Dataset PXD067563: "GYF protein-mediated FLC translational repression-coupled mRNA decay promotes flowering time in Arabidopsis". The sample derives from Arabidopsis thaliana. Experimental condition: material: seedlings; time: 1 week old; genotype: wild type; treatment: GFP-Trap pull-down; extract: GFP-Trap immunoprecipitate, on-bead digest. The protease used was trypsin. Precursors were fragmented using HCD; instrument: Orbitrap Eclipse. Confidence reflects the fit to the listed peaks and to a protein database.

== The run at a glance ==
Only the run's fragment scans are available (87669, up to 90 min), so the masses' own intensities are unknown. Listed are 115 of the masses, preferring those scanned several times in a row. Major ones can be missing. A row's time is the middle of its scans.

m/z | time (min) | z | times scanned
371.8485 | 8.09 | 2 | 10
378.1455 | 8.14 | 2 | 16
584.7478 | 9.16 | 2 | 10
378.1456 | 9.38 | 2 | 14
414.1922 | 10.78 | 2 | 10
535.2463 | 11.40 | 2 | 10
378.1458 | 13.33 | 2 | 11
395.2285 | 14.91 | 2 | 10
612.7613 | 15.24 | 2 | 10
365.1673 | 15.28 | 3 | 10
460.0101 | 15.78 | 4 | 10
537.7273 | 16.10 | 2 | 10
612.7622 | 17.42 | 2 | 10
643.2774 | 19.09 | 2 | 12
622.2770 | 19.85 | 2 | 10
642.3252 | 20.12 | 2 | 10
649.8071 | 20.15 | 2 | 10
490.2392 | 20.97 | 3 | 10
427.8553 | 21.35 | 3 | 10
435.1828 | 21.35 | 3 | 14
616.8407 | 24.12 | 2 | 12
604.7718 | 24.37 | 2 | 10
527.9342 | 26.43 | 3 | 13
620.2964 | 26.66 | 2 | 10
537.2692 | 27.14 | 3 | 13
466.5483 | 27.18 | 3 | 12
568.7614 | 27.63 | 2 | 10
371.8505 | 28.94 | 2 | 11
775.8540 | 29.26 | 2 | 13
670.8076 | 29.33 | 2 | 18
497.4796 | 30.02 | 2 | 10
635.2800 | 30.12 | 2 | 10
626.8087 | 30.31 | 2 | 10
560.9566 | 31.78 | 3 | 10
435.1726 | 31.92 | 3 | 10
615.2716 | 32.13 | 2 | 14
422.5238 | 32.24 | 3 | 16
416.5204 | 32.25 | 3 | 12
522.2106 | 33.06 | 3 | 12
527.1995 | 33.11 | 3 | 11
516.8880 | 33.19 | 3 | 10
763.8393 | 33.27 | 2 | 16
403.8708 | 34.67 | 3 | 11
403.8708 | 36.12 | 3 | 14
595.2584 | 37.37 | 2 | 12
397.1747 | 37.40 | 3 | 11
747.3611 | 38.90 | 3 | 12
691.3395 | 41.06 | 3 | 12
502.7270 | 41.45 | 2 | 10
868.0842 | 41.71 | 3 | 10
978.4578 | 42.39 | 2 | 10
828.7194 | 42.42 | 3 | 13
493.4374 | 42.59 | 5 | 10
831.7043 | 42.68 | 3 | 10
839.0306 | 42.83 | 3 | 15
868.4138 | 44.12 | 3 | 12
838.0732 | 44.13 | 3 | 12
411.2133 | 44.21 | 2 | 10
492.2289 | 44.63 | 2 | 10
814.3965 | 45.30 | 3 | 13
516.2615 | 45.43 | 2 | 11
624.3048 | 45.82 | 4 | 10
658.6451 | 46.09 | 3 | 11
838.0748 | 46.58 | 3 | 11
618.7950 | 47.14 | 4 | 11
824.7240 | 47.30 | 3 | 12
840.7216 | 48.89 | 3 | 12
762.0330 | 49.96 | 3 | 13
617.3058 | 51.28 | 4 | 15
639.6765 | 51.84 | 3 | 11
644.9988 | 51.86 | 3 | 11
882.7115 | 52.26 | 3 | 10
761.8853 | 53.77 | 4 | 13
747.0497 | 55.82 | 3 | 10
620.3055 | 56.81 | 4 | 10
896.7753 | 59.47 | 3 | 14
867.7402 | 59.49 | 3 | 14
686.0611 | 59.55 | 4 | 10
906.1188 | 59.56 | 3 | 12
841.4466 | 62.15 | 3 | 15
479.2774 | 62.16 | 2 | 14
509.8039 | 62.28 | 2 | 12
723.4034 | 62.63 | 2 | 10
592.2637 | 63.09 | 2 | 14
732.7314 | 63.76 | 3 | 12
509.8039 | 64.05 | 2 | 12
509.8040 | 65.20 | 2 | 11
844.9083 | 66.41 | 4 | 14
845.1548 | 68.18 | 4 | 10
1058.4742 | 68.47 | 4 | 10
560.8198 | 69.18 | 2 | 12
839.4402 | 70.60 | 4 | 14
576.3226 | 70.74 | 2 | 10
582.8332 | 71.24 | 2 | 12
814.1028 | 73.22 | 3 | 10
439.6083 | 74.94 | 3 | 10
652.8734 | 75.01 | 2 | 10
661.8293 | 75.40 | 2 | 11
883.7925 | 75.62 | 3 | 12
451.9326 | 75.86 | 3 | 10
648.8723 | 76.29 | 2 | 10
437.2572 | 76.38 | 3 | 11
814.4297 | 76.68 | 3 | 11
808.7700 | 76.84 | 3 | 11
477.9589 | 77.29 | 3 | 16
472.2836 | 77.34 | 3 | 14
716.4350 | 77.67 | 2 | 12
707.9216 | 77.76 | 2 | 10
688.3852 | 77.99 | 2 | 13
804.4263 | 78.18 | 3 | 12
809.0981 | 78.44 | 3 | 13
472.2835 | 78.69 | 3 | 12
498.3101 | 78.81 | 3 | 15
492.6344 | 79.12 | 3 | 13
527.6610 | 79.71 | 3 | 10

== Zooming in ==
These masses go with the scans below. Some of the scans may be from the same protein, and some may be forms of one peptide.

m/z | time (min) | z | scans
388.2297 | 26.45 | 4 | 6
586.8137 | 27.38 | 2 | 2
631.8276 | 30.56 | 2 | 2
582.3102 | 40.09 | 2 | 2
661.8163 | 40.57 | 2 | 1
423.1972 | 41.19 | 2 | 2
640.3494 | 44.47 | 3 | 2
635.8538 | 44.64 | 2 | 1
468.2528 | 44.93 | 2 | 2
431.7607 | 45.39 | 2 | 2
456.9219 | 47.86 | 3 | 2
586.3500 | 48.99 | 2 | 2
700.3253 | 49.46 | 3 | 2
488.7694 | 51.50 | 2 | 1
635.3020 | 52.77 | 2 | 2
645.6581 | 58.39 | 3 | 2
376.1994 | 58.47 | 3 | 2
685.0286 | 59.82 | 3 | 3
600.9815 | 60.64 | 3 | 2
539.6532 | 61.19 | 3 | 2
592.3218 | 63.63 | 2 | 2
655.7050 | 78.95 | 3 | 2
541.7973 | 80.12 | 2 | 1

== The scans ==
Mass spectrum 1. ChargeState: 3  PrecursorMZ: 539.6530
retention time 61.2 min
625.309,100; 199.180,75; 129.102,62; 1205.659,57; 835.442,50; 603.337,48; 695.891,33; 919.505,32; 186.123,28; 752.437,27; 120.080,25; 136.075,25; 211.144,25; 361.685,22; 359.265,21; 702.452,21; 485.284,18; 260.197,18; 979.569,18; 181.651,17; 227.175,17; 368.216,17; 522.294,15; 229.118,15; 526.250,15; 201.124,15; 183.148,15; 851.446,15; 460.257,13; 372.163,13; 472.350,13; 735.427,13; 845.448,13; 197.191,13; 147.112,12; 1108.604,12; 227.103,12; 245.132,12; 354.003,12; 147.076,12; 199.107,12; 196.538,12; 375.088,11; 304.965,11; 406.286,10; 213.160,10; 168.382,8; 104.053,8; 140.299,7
Fragment annotation:
* 147.112 = y1 +K
* 260.197 = y2 +L
* 359.265 = y3 +V
* 472.350 = y4 +I
* 702.452 = y6 +VM
* 979.569 = y8 +NY
* 1108.604 = y9 +E
* 1205.659 = y10 +P
* 603.337 = y10^2
* 695.891 = y12^2 +GK
* 227.175 = b2 +II
* 752.437 = b7
* 129.102 = y1-H2O
* 199.180 = a2
* 104.053 = immonium M
* 136.075 = immonium Y
Best match: IIGKPENYVMIVLK
Certainty: 99%
Protein: hypothetical protein (AT9943_LOCUS18056, A0A7G2F4B9)

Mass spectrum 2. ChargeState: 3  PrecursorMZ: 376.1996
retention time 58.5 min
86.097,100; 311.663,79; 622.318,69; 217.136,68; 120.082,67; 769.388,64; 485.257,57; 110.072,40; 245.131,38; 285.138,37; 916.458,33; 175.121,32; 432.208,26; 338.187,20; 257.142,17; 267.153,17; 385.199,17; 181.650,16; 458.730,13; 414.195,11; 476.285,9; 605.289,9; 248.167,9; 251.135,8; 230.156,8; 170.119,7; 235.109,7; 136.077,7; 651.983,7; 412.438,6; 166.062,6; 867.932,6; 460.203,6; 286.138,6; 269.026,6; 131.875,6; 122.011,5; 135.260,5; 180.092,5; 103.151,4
Fragment annotation:
* 175.121 = y1 +R
* 338.187 = y2 +Y
* 485.257 = y3 +F
* 622.318 = y4 +H
* 311.663 = y4^2
* 769.388 = y5 +F
* 385.199 = y5^2
* 916.458 = y6 +F
* 458.730 = y6^2
* 605.289 = y4-NH3
* 217.136 = internal PF-CO
* 245.131 = internal PF
* 257.142 = internal FH-CO
* 285.138 = internal FH
* 432.208 = internal FFH
* 86.097 = immonium L/I
* 110.072 = immonium H
* 120.082 = immonium F
* 136.077 = immonium Y
Best match: LPFFHFYR
Certainty: 99%
Protein: Thioredoxin-like 2-2, chloroplastic (At4g29670, Q8LCT3)

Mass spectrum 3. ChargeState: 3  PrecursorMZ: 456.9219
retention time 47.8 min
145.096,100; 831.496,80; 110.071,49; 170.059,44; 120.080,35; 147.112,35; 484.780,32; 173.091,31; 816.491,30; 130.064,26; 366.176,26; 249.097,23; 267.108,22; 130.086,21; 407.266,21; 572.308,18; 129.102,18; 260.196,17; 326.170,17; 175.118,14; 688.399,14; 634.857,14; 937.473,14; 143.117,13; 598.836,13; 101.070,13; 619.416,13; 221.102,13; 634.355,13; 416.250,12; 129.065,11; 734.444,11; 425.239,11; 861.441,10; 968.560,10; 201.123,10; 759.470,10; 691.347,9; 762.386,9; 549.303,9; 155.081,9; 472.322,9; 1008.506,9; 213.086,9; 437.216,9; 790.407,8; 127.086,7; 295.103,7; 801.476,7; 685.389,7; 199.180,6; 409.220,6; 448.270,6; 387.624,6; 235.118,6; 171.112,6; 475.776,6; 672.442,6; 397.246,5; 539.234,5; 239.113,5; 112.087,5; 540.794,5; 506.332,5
Fragment annotation:
* 147.112 = y1 +K
* 260.196 = y2 +L
* 407.266 = y3 +F
* 506.332 = y4 +V
* 619.416 = y5 +I
* 734.444 = y6 +D
* 831.496 = y7 +P
* 416.250 = y7^2
* 968.560 = y8 +H
* 484.780 = y8^2
* 549.303 = y9^2 +E
* 598.836 = y10^2 +V
* 634.355 = y11^2 +A
* 173.091 = b2 +TA
* 129.102 = y1-H2O
* 130.086 = y1-NH3
* 475.776 = y8-H2O^2
* 540.794 = y9-NH3^2
* 155.081 = b2-H2O
* 145.096 = a2
* 143.117 = internal AV-CO
* 171.112 = internal AV
* 213.086 = internal PD
* 235.118 = internal HP
* 239.113 = internal EH-CO
* 249.097 = internal EH-H2O
* 267.108 = internal EH
* 326.170 = internal PDI
* 366.176 = internal VEH
* 425.239 = internal PDIV
* 437.216 = internal AVEH
* 572.308 = internal PDIVF
* 685.389 = internal PDIVFL
* 110.071 = immonium H
* 120.080 = immonium F
* 634.857 = y11^2 13C
Best match: TAVEHPDIVFLK
Certainty: 99%
Protein: Thioredoxin-like 2-2, chloroplastic (At4g29670, Q8LCT3)

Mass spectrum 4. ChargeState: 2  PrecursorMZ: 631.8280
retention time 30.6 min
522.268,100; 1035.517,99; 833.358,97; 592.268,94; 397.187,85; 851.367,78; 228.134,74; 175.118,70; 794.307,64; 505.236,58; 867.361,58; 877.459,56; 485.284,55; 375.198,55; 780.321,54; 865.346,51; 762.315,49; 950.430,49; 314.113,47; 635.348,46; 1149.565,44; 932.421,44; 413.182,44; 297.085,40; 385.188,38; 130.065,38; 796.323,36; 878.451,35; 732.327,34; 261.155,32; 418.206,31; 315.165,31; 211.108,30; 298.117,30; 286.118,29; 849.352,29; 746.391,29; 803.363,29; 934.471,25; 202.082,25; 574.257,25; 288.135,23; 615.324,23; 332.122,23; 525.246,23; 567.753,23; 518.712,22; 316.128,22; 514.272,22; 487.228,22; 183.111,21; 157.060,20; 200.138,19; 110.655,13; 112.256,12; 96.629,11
Fragment annotation:
* 261.155 = y2 +NK
* 375.198 = y3 +N
* 522.268 = y4 +F
* 635.348 = y5 +I
* 877.459 = y7 +NQ
* 1035.517 = y9 +SA
* 1149.565 = y10 +N
* 228.134 = b2 +IN
* 315.165 = b3 +S
* 505.236 = y4-NH3
* 746.391 = y6-NH3
* 211.108 = b2-NH3
* 200.138 = a2
Best match: INSANQIFNNK
Certainty: 99%
Protein: GDSL esterase/lipase At1g29670 (At1g29670, Q9C7N4)

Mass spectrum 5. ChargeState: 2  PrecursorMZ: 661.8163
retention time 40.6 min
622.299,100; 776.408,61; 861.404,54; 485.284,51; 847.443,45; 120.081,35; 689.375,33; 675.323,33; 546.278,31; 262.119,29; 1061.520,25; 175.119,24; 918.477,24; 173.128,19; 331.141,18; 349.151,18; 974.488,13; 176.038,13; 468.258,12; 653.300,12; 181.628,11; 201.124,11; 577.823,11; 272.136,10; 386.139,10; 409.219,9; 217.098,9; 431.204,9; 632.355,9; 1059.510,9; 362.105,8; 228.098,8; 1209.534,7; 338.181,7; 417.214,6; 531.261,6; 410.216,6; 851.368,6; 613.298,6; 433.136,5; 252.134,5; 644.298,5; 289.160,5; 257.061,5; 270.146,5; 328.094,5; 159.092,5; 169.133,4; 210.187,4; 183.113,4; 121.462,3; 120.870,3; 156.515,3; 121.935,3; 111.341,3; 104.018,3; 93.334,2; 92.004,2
Fragment annotation:
* 175.119 = y1 +R
* 338.181 = y2 +Y
* 409.219 = y3 +A
* 546.278 = y4 +H
* 675.323 = y5 +E
* 861.404 = y6 +W
* 431.204 = y6^2
* 974.488 = y7 +L
* 1061.520 = y8 +S
* 531.261 = y8^2
* 262.119 = b2 +FN
* 349.151 = b3 +S
* 331.141 = b3-H2O
* 653.300 = parent-NH3^2
* 120.081 = immonium F
* 159.092 = immonium W
Best match: FNSLWEHAYR
Certainty: 99%
Protein: Probable sucrose-phosphatase 2 (SPP2, Q9SJ66)

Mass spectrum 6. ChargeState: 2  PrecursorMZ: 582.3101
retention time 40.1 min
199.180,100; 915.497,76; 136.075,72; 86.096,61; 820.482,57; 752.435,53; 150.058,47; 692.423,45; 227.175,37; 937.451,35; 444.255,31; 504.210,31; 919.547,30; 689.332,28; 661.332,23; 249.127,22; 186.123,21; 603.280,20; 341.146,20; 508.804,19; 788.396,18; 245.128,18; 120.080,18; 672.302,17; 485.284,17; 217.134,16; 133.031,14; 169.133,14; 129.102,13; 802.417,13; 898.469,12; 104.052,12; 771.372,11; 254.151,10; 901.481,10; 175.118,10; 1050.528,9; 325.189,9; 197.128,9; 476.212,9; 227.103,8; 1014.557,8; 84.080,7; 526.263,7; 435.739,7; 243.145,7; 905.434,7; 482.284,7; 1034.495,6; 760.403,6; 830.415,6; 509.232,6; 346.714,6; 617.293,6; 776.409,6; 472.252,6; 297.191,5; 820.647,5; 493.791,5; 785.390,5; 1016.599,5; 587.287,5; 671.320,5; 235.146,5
Compared with scan 1, the neutral mass is about 453.33 Da lighter. Recurring here: scan 1's b2 and b7. Moved by the same mass: that scan's y6 to 249.127 (y2 here).
Fragment annotation:
* 150.058 = y1 +M
* 249.127 = y2 +V
* 937.451 = y8
* 1050.528 = y9 +I
* 227.175 = b2 +II
* 752.435 = b7
* 915.497 = b8 +Y
* 1014.557 = b9 +V
* 898.469 = b8-NH3
* 199.180 = a2
* 186.123 = internal GK
* 227.103 = internal PE
* 341.146 = internal PEN
* 504.210 = internal PENY
* 603.280 = internal PENYV
* 84.080 = immonium K-NH3
* 86.096 = immonium L/I
* 104.052 = immonium M
* 136.075 = immonium Y
Best match: IIGKPENYVM
Certainty: 98%
Protein: hypothetical protein (AT9943_LOCUS18056, A0A7G2F4B9)

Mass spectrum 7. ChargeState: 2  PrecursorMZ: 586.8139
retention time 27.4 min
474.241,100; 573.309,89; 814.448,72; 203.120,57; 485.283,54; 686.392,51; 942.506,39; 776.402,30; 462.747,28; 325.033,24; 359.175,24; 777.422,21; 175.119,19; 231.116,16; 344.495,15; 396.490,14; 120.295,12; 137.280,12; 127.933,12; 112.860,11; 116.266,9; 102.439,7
Fragment annotation:
* 175.119 = y1 +R
* 474.241 = y5
* 573.309 = y6 +V
* 686.392 = y7 +L
* 814.448 = y8 +Q
* 942.506 = y9 +Q
* 231.116 = b2 +MV
* 359.175 = b3 +Q
* 203.120 = a2
Best match: MVQQLVGGANR
Certainty: 99%
Protein: DEAD-box ATP-dependent RNA helicase 47, mitochondrial (RH47, Q8W4E1)

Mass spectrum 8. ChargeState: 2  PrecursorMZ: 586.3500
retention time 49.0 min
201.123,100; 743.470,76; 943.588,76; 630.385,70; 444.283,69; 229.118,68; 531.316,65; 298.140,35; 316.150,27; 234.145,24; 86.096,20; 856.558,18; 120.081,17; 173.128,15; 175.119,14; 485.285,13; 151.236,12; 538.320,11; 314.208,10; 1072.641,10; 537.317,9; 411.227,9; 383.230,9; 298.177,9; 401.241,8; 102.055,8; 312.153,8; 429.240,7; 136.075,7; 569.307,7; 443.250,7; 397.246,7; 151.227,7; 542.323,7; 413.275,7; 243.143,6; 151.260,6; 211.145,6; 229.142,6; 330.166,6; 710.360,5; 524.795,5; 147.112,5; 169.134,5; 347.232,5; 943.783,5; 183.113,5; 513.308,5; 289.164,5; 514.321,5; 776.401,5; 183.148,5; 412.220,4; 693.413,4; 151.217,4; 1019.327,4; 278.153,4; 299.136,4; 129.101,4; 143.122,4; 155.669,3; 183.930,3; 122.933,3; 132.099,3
Fragment annotation:
* 147.112 = y1 +K
* 234.145 = y2 +S
* 347.232 = y3 +I
* 444.283 = y4 +P
* 531.316 = y5 +S
* 630.385 = y6 +V
* 743.470 = y7 +L
* 856.558 = y8 +L
* 943.588 = y9 +S
* 1072.641 = y10 +E
* 229.118 = b2 +VE
* 316.150 = b3 +S
* 429.240 = b4 +L
* 542.323 = b5 +L
* 129.101 = y1-H2O
* 513.308 = y5-H2O
* 298.140 = b3-H2O
* 411.227 = b4-H2O
* 201.123 = a2
* 401.241 = a4
* 183.148 = internal PI-CO
* 211.145 = internal PI
* 298.177 = internal SPI
* 314.208 = internal SLL
* 330.166 = internal ESL
* 397.246 = internal LVSP
* 413.275 = internal SLLV
* 443.250 = internal ESLL
* 86.096 = immonium L/I
* 102.055 = immonium E
Best match: VESLLVSPISK
Certainty: 99%
Protein: Probable pre-mRNA-splicing factor ATP-dependent RNA helicase DEAH2 (At3g62310, Q9LZQ9) (or a close relative)

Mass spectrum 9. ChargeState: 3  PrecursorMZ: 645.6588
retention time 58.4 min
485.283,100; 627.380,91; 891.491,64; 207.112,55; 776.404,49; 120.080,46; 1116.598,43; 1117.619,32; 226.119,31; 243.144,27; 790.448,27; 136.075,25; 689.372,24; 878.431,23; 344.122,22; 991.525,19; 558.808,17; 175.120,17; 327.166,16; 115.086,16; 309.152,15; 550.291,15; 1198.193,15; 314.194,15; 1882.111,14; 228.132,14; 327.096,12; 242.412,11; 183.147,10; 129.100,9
Fragment annotation:
* 175.120 = y1 +R
* 627.380 = y5
* 314.194 = y5^2
* 790.448 = y6 +Y
* 891.491 = y7 +T
* 1116.598 = y9 +PQ
* 558.808 = y9^2
* 550.291 = y9-NH3^2
* 207.112 = a2
* 226.119 = internal QP
* 327.166 = internal PQT
* 344.122 = internal NND
* 120.080 = immonium F
* 136.075 = immonium Y
Best match: SFNNDLQPQTYPEILR
Certainty: 90%
Protein: Probable pre-mRNA-splicing factor ATP-dependent RNA helicase DEAH2 (At3g62310, Q9LZQ9) (or a close relative)

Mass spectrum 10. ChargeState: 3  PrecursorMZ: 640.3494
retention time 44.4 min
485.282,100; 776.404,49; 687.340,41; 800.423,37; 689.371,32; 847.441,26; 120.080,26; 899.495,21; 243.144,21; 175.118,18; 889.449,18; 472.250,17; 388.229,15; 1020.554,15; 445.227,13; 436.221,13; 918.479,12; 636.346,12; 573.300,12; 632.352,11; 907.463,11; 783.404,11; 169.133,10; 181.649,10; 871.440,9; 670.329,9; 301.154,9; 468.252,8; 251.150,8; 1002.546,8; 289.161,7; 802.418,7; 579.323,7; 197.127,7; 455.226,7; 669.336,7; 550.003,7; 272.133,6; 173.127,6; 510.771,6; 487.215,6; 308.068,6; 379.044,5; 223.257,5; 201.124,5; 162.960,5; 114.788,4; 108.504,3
Fragment annotation:
* 175.118 = y1 +R
* 472.250 = y4 +PAE
* 573.300 = y5 +T
* 687.340 = y6 +N
* 800.423 = y7 +L
* 899.495 = y8 +V
* 251.150 = b2 +LH
* 579.323 = b5 +QSL
* 636.346 = b6 +G
* 907.463 = b9 +PSS
* 1020.554 = b10 +I
* 510.771 = b10^2
* 455.226 = y4-NH3
* 669.336 = y6-H2O
* 783.404 = y7-NH3
* 802.418 = b8-H2O
* 889.449 = b9-H2O
* 445.227 = b9-H2O^2
Best match: LHQSLGPSSIVLNTPAER
Certainty: 99%
Protein: Protein kinase domain-containing protein (AXX17_At5g16450, A0A178UAA2)

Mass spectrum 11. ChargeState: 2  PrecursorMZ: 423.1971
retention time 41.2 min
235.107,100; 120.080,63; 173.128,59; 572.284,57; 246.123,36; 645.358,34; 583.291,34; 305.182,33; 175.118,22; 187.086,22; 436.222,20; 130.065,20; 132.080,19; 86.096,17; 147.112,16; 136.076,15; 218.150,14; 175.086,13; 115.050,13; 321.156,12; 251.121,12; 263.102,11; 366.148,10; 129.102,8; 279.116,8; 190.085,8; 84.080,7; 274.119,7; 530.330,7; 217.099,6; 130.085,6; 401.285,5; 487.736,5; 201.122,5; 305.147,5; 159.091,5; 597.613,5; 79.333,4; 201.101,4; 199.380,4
Fragment annotation:
* 147.112 = y1 +K
* 218.150 = y2 +A
* 305.182 = y3 +S
* 436.222 = y4 +M
* 583.291 = y5 +F
* 263.102 = b2 +DF
* 129.102 = y1-H2O
* 130.085 = y1-NH3
* 201.122 = y2-NH3
* 235.107 = a2
* 366.148 = internal FMS
* 84.080 = immonium K-NH3
* 120.080 = immonium F
Best match: DFFMSAK
Certainty: 99%
Protein: ATP-dependent Clp protease proteolytic subunit 5, chloroplastic (CLPP5, Q9S834)

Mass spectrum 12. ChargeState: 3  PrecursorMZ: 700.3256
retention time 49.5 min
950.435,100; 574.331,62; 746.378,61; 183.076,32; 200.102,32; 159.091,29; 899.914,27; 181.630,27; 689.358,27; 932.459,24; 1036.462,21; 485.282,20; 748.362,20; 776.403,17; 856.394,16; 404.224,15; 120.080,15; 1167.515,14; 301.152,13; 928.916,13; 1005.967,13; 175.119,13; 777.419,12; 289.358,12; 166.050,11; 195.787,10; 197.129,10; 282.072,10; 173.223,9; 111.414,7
Fragment annotation:
* 175.119 = y1 +R
* 404.224 = y3 +QT
* 574.331 = y5 +GL
* 689.358 = y6 +D
* 746.378 = y7 +G
* 932.459 = y8 +W
* 748.362 = y12^2
* 856.394 = y14^2 +TD
* 899.914 = y15^2 +S
* 950.435 = y16^2 +T
* 200.102 = b2 +AQ
* 301.152 = b3 +T
* 1036.462 = b9
* 1167.515 = b10 +M
* 1005.967 = y17-NH3^2
* 183.076 = b2-NH3
* 120.080 = immonium F
* 159.091 = immonium W
Best match: AQTSTDRFEMWGDGLQTR
Certainty: 99%
Protein: GDP-mannose 3,5-epimerase (At5g28840, Q93VR3)

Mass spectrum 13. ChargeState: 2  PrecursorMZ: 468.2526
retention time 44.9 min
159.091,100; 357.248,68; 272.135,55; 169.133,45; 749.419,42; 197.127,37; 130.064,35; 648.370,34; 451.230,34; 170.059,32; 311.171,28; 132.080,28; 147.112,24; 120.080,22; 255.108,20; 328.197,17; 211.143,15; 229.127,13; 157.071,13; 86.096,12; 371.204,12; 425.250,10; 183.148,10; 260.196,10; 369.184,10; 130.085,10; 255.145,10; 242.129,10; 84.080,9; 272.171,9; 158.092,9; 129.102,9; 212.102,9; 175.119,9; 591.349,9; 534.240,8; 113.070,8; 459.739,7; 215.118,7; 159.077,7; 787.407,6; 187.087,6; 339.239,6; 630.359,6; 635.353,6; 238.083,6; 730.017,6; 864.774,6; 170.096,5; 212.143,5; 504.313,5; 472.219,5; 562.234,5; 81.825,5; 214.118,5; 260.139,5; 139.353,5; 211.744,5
Fragment annotation:
* 147.112 = y1 +K
* 260.196 = y2 +L
* 357.248 = y3 +P
* 504.313 = y4 +F
* 591.349 = y5 +S
* 648.370 = y6 +G
* 749.419 = y7 +T
* 129.102 = y1-H2O
* 130.085 = y1-NH3
* 339.239 = y3-H2O
* 630.359 = y6-H2O
* 260.139 = a2
* 459.739 = parent-NH3^2
* 84.080 = immonium K-NH3
* 86.096 = immonium L/I
* 120.080 = immonium F
* 159.091 = immonium W
Best match: WTGSFPLK
Certainty: 99%
Protein: YTH domain-containing protein ECT2 (ECT2, Q9LJE5) (or a close relative)

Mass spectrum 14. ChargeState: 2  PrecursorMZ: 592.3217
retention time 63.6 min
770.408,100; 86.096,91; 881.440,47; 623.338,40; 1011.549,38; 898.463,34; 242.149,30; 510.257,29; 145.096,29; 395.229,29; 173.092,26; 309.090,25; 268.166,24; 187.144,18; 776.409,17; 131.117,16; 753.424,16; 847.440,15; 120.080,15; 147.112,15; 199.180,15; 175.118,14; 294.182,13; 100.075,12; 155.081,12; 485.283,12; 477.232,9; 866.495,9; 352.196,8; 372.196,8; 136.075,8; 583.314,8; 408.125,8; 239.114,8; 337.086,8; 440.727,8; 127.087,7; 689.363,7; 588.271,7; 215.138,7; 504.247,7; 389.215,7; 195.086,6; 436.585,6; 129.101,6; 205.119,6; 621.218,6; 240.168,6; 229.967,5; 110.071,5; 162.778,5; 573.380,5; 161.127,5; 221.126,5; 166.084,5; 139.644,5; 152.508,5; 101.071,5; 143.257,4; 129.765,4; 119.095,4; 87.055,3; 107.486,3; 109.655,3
Fragment annotation:
* 147.112 = y1 +K
* 294.182 = y2 +F
* 395.229 = y3 +T
* 510.257 = y4 +D
* 623.338 = y5 +L
* 770.408 = y6 +F
* 898.463 = y7 +Q
* 1011.549 = y8 +L
* 173.092 = b2 +AT
* 129.101 = y1-H2O
* 881.440 = y7-NH3
* 440.727 = y7-H2O^2
* 155.081 = b2-H2O
* 268.166 = b3-H2O
* 145.096 = a2
* 583.314 = parent-H2O^2
* 187.144 = internal TL-CO
* 215.138 = internal TL
* 242.149 = internal LQ
* 389.215 = internal LQF
* 477.232 = internal FLDT
* 504.247 = internal QFLD
* 86.096 = immonium L/I
* 101.071 = immonium Q
* 120.080 = immonium F
Best match: ATLQFLDTFK
Certainty: 99%
Protein: T-complex protein 1 subunit zeta 1 (CCT6A, Q9M888)

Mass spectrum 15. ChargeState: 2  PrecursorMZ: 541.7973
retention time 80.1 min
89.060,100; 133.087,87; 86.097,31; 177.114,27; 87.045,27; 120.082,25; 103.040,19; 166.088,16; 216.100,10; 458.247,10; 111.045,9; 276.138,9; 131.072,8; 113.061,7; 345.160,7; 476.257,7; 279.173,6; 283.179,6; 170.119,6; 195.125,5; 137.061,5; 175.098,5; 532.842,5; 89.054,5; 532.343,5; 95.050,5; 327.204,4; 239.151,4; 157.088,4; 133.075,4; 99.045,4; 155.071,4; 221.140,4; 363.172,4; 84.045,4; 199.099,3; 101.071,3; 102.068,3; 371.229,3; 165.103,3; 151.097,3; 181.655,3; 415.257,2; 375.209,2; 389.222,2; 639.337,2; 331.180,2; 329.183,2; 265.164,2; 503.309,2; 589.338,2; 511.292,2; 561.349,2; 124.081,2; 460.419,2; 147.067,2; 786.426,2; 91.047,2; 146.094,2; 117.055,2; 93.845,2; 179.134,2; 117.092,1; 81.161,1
Fragment annotation:
* 166.088 = y1 +F
* 279.173 = y2 +L
* 276.138 = b2 +FQ
* 363.172 = b3 +S
* 476.257 = b4 +I
* 589.338 = b5 +I
* 389.222 = y3-H2O
* 345.160 = b3-H2O
* 458.247 = b4-H2O
* 786.426 = b7-H2O
* 561.349 = a5
* 329.183 = internal QSI
* 84.045 = immonium Q-NH3
* 86.097 = immonium L/I
* 101.071 = immonium Q
* 120.082 = immonium F
Best match: FQSIISQLF
Certainty: 90%
Protein: ATP-dependent Clp protease proteolytic subunit 5, chloroplastic (CLPP5, Q9S834)

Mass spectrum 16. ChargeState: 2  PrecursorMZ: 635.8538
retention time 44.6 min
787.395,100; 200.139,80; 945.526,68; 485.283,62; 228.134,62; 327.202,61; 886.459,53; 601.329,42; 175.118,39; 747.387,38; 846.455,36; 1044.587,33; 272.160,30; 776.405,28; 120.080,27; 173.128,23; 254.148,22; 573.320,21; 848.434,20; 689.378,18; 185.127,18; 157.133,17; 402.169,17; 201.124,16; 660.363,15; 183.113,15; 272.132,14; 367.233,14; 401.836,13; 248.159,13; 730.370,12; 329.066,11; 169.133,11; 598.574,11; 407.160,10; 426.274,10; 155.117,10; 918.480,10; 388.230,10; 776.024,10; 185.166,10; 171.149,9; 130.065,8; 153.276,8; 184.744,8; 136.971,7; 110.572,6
Fragment annotation:
* 175.118 = y1 +R
* 601.329 = y5
* 730.370 = y6 +E
* 787.395 = y7 +G
* 886.459 = y8 +V
* 185.127 = b2 +LA
* 272.160 = b3 +S
* 254.148 = b3-H2O
* 367.233 = b4-H2O
* 157.133 = a2
Best match: LASLVGEPLSER
Certainty: 99%
Protein: Adenylyltransferase and sulfurtransferase MOCS3 (MOCS3, Q9ZNW0)
Further peaks fit a co-eluting peptide: NLVVVSSPDLTK, charge 2, m/z 636.36; its peaks: b2 228.134, y2 248.159, b3 327.202, y5 573.320, y7 747.387, y8 846.455, y9 945.526, y10 1044.587

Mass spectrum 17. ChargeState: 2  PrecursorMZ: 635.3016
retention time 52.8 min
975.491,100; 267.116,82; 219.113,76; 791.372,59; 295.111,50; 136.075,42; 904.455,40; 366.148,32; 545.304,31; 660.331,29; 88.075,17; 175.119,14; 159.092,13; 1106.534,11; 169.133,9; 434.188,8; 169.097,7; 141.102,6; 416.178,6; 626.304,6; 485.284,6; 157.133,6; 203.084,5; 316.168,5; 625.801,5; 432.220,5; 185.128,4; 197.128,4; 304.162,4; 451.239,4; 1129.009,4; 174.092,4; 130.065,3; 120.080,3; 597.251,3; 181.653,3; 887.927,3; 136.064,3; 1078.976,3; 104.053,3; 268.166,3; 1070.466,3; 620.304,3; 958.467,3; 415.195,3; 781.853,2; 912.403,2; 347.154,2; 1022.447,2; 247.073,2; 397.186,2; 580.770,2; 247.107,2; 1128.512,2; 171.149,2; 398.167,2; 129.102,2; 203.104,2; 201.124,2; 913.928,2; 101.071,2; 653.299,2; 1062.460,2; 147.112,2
Fragment annotation:
* 175.119 = y1 +R
* 304.162 = y2 +E
* 432.220 = y3 +Q
* 545.304 = y4 +L
* 660.331 = y5 +D
* 791.372 = y6 +M
* 904.455 = y7 +L
* 975.491 = y8 +A
* 1106.534 = y9 +M
* 295.111 = b2 +YM
* 366.148 = b3 +A
* 415.195 = y3-NH3
* 958.467 = y8-NH3
* 267.116 = a2
* 157.133 = internal AL-CO
* 185.128 = internal AL
* 203.084 = internal MA
* 247.073 = internal MD
* 316.168 = internal MAL
* 101.071 = immonium Q
* 104.053 = immonium M
* 136.075 = immonium Y
Best match: YMALMDLQER
Certainty: 99%
Protein: NADP-dependent malic enzyme 2 (NADP-ME2, Q9LYG3) (or a close relative)

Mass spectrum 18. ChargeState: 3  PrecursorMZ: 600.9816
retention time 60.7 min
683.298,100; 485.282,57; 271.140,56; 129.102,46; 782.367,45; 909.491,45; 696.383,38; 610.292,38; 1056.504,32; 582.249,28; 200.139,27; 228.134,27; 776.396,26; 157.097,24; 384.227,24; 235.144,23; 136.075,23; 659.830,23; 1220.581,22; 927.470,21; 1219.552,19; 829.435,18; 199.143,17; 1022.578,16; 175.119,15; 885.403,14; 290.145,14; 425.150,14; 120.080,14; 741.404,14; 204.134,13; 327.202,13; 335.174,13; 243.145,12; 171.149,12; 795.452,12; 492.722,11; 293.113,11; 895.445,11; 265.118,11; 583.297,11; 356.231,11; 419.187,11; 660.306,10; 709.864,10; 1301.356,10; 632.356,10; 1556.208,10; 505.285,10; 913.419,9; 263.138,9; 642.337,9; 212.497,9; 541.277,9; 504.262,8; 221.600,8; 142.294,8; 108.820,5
Fragment annotation:
* 204.134 = y2 +GK
* 335.174 = y3 +M
* 505.285 = y5 +AV
* 642.337 = y6 +H
* 741.404 = y7 +V
* 927.470 = y9 +GE
* 1056.504 = y10 +E
* 610.292 = y11^2 +Y
* 659.830 = y12^2 +V
* 157.097 = b2 +GV
* 271.140 = b3 +N
* 384.227 = b4 +L
* 129.102 = a2
* 243.145 = a3
* 356.231 = a4
* 327.202 = internal VNL
* 136.075 = immonium Y
Best match: GVNLVVYEGEVHAVMGK
Certainty: 99%
Protein: ABC transporter I family member 6, chloroplastic (ABCI6, Q9CAF5)

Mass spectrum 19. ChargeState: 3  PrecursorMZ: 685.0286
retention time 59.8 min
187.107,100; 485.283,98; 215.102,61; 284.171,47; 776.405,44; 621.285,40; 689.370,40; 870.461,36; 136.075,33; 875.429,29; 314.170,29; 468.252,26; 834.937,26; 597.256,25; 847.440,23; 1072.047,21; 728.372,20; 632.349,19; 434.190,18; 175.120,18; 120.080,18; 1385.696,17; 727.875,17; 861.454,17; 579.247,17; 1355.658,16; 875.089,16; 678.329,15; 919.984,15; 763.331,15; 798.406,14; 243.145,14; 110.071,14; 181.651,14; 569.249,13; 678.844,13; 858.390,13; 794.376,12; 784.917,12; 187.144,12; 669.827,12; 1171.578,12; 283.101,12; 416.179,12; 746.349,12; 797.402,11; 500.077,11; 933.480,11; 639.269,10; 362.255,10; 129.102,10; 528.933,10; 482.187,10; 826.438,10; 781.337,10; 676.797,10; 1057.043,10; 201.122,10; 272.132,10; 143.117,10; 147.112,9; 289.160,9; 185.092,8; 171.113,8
Fragment annotation:
* 147.112 = y1 +K
* 284.171 = y2 +H
* 794.376 = y7
* 1355.658 = y11
* 727.875 = y12^2 +V
* 834.937 = y14^2 +TI
* 870.461 = y15^2 +A
* 919.984 = y16^2 +V
* 215.102 = b2 +DV
* 314.170 = b3 +V
* 129.102 = y1-H2O
* 669.827 = y11-NH3^2
* 861.454 = y15-H2O^2
* 187.107 = a2
* 110.071 = immonium H
* 136.075 = immonium Y
* 728.372 = y12^2 13C
Best match: DVVATIVYEIRPNPSDHK
Certainty: 90%
Protein: PITH domain-containing protein (At2g25950, A0A178VUE6)

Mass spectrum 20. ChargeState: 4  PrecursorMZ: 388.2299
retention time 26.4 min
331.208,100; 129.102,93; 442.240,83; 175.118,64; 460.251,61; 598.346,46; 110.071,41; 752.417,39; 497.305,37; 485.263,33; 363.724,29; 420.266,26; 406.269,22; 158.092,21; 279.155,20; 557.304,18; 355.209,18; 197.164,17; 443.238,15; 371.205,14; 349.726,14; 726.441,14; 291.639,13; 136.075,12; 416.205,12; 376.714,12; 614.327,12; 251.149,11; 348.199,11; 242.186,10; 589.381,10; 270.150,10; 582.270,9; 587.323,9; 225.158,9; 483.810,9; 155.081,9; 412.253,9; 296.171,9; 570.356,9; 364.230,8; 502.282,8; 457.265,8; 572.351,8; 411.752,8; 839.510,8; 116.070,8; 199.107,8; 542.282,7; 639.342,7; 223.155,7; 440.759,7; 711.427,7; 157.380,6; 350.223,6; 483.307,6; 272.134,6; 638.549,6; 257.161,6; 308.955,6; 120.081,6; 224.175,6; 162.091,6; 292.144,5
Fragment annotation:
* 175.118 = y1 +R
* 331.208 = y3 +GV
* 460.251 = y4 +E
* 557.304 = y5 +P
* 279.155 = y5^2
* 614.327 = y6 +G
* 242.186 = b2 +KL
* 589.381 = b5 +PIH
* 726.441 = b6 +H
* 363.724 = b6^2
* 420.266 = b7^2 +I
* 497.305 = b9^2 +PG
* 158.092 = y1-NH3
* 257.161 = y2-NH3
* 442.240 = y4-H2O
* 270.150 = y5-H2O^2
* 224.175 = b2-H2O
* 225.158 = b2-NH3
* 572.351 = b5-NH3
* 355.209 = b6-NH3^2
* 411.752 = b7-NH3^2
* 155.081 = internal PG
* 223.155 = internal IH-CO
* 251.149 = internal IH
* 485.263 = internal PIHH
* 598.346 = internal PIHHI
* 110.071 = immonium H
Best match: KLPIHHIPGPEGVR
Certainty: 99%
Protein: GDP-mannose 3,5-epimerase (At5g28840, Q93VR3)

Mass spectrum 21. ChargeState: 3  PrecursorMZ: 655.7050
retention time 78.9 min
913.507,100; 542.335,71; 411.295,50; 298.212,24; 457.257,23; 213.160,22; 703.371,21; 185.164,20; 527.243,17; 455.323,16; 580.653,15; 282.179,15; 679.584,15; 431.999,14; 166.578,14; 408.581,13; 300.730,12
Fragment annotation:
* 703.371 = y6
* 913.507 = y8 +PL
* 457.257 = y8^2
* 213.160 = b2 +IV
* 282.179 = b3-H2O
* 185.164 = a2
* 527.243 = internal PDSLN
Best match: IVSLPDSLNIPLANLETR
Certainty: 60%
Protein: Adenylyltransferase and sulfurtransferase MOCS3 (MOCS3, Q9ZNW0), if the peptide is right

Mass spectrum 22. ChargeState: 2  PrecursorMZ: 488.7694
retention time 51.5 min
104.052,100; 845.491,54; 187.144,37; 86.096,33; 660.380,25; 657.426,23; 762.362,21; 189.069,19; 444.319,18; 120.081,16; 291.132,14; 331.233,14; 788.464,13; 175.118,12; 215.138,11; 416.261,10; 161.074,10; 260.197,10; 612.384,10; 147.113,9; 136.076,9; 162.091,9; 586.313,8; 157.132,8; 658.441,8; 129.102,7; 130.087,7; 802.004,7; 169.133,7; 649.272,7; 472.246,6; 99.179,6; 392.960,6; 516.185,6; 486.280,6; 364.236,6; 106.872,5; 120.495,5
Fragment annotation:
* 147.113 = y1 +K
* 260.197 = y2 +L
* 331.233 = y3 +A
* 444.319 = y4 +L
* 657.426 = y6 +NV
* 788.464 = y7 +M
* 845.491 = y8 +G
* 189.069 = b2 +MG
* 129.102 = y1-H2O
* 130.087 = y1-NH3
* 161.074 = a2
* 86.096 = immonium L/I
* 104.052 = immonium M
Best match: MGMNVLALK
Certainty: 99%
Protein: Synaptotagmin-1 (SYT1, Q9SKR2)

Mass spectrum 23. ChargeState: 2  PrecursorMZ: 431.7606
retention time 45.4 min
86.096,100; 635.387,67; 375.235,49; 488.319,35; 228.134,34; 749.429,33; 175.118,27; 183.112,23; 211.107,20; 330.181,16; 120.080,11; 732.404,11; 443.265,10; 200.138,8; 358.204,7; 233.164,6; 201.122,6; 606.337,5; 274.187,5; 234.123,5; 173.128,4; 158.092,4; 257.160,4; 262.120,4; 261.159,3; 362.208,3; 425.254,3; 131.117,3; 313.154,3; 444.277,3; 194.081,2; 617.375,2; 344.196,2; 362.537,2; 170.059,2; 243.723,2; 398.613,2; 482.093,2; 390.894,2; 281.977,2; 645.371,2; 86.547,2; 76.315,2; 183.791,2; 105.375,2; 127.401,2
Fragment annotation:
* 175.118 = y1 +R
* 274.187 = y2 +V
* 375.235 = y3 +T
* 488.319 = y4 +I
* 635.387 = y5 +F
* 749.429 = y6 +N
* 228.134 = b2 +LN
* 158.092 = y1-NH3
* 257.160 = y2-NH3
* 358.204 = y3-NH3
* 617.375 = y5-H2O
* 732.404 = y6-NH3
* 211.107 = b2-NH3
* 200.138 = a2
* 173.128 = internal TV-CO
* 183.112 = internal TV-H2O
* 201.122 = internal TV
* 233.164 = internal FI-CO
* 234.123 = internal NF-CO
* 261.159 = internal FI
* 262.120 = internal NF
* 344.196 = internal FIT-H2O
* 362.208 = internal FIT
* 86.096 = immonium L/I
* 120.080 = immonium F
Best match: LNFITVR
Certainty: 99%
Protein: UPF0603 protein At1g54780, chloroplastic (At1g54780, Q9ZVL6)

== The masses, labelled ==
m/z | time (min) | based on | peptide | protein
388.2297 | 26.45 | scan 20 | KLPIHHIPGPEGVR | At5g28840
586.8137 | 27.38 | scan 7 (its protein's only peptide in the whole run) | MVQQLVGGANR | RH47 (rests on one peptide)
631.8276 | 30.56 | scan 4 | INSANQIFNNK | At1g29670
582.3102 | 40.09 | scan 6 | IIGKPENYVM | hypothetical protein (A0A7G2F4B9)
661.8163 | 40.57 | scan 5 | FNSLWEHAYR | SPP2
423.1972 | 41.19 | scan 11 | DFFMSAK | CLPP5
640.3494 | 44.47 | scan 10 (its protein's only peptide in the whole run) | LHQSLGPSSIVLNTPAER | Protein kinase domain-containing protein (A0A178UAA2) (rests on one peptide)
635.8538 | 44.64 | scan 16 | LASLVGEPLSER | MOCS3
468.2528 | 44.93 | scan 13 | WTGSFPLK | ECT2 (or a close relative)
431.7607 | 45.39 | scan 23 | LNFITVR | At1g54780
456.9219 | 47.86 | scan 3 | TAVEHPDIVFLK | At4g29670
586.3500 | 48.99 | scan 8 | VESLLVSPISK | At3g62310 (or a close relative)
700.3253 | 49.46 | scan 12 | AQTSTDRFEMWGDGLQTR | At5g28840
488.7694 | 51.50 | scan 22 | MGMNVLALK | SYT1
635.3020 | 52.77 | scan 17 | YMALMDLQER | NADP-ME2 (or a close relative)
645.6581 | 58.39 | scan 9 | SFNNDLQPQTYPEILR | At3g62310 (or a close relative)
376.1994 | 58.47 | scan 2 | LPFFHFYR | At4g29670
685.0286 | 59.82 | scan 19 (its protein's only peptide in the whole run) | DVVATIVYEIRPNPSDHK | PITH domain-containing protein (A0A178VUE6) (rests on one peptide)
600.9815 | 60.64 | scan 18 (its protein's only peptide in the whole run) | GVNLVVYEGEVHAVMGK | ABCI6 (rests on one peptide)
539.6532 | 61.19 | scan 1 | IIGKPENYVMIVLK | hypothetical protein (A0A7G2F4B9)
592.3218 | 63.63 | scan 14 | ATLQFLDTFK | CCT6A
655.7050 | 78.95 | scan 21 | IVSLPDSLNIPLANLETR (uncertain) | MOCS3, if the peptide is right
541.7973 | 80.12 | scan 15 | FQSIISQLF | CLPP5

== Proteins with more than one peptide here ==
- Scans 1 and 6: 2 peptides of hypothetical protein (AT9943_LOCUS18056, A0A7G2F4B9). These scans cover residues 625-638 of its 709 residues.
- Scans 2 and 3: 2 peptides of Thioredoxin-like 2-2, chloroplastic (At4g29670, Q8LCT3). These scans cover residues 148-159 and 177-184 of its 236 residues.
- Scans 8 and 9: 2 peptides of Probable pre-mRNA-splicing factor ATP-dependent RNA helicase DEAH2 (At3g62310, Q9LZQ9). These scans cover residues 380-390 and 416-431 of its 726 residues. Each could also come from a close relative.
- Scans 11 and 15: 2 peptides of ATP-dependent Clp protease proteolytic subunit 5, chloroplastic (CLPP5, Q9S834). These scans cover residues 112-120 and 267-273 of its 298 residues.
- Scans 12 and 20: 2 peptides of GDP-mannose 3,5-epimerase (At5g28840, Q93VR3). These scans cover residues 226-243 and 291-304 of its 377 residues.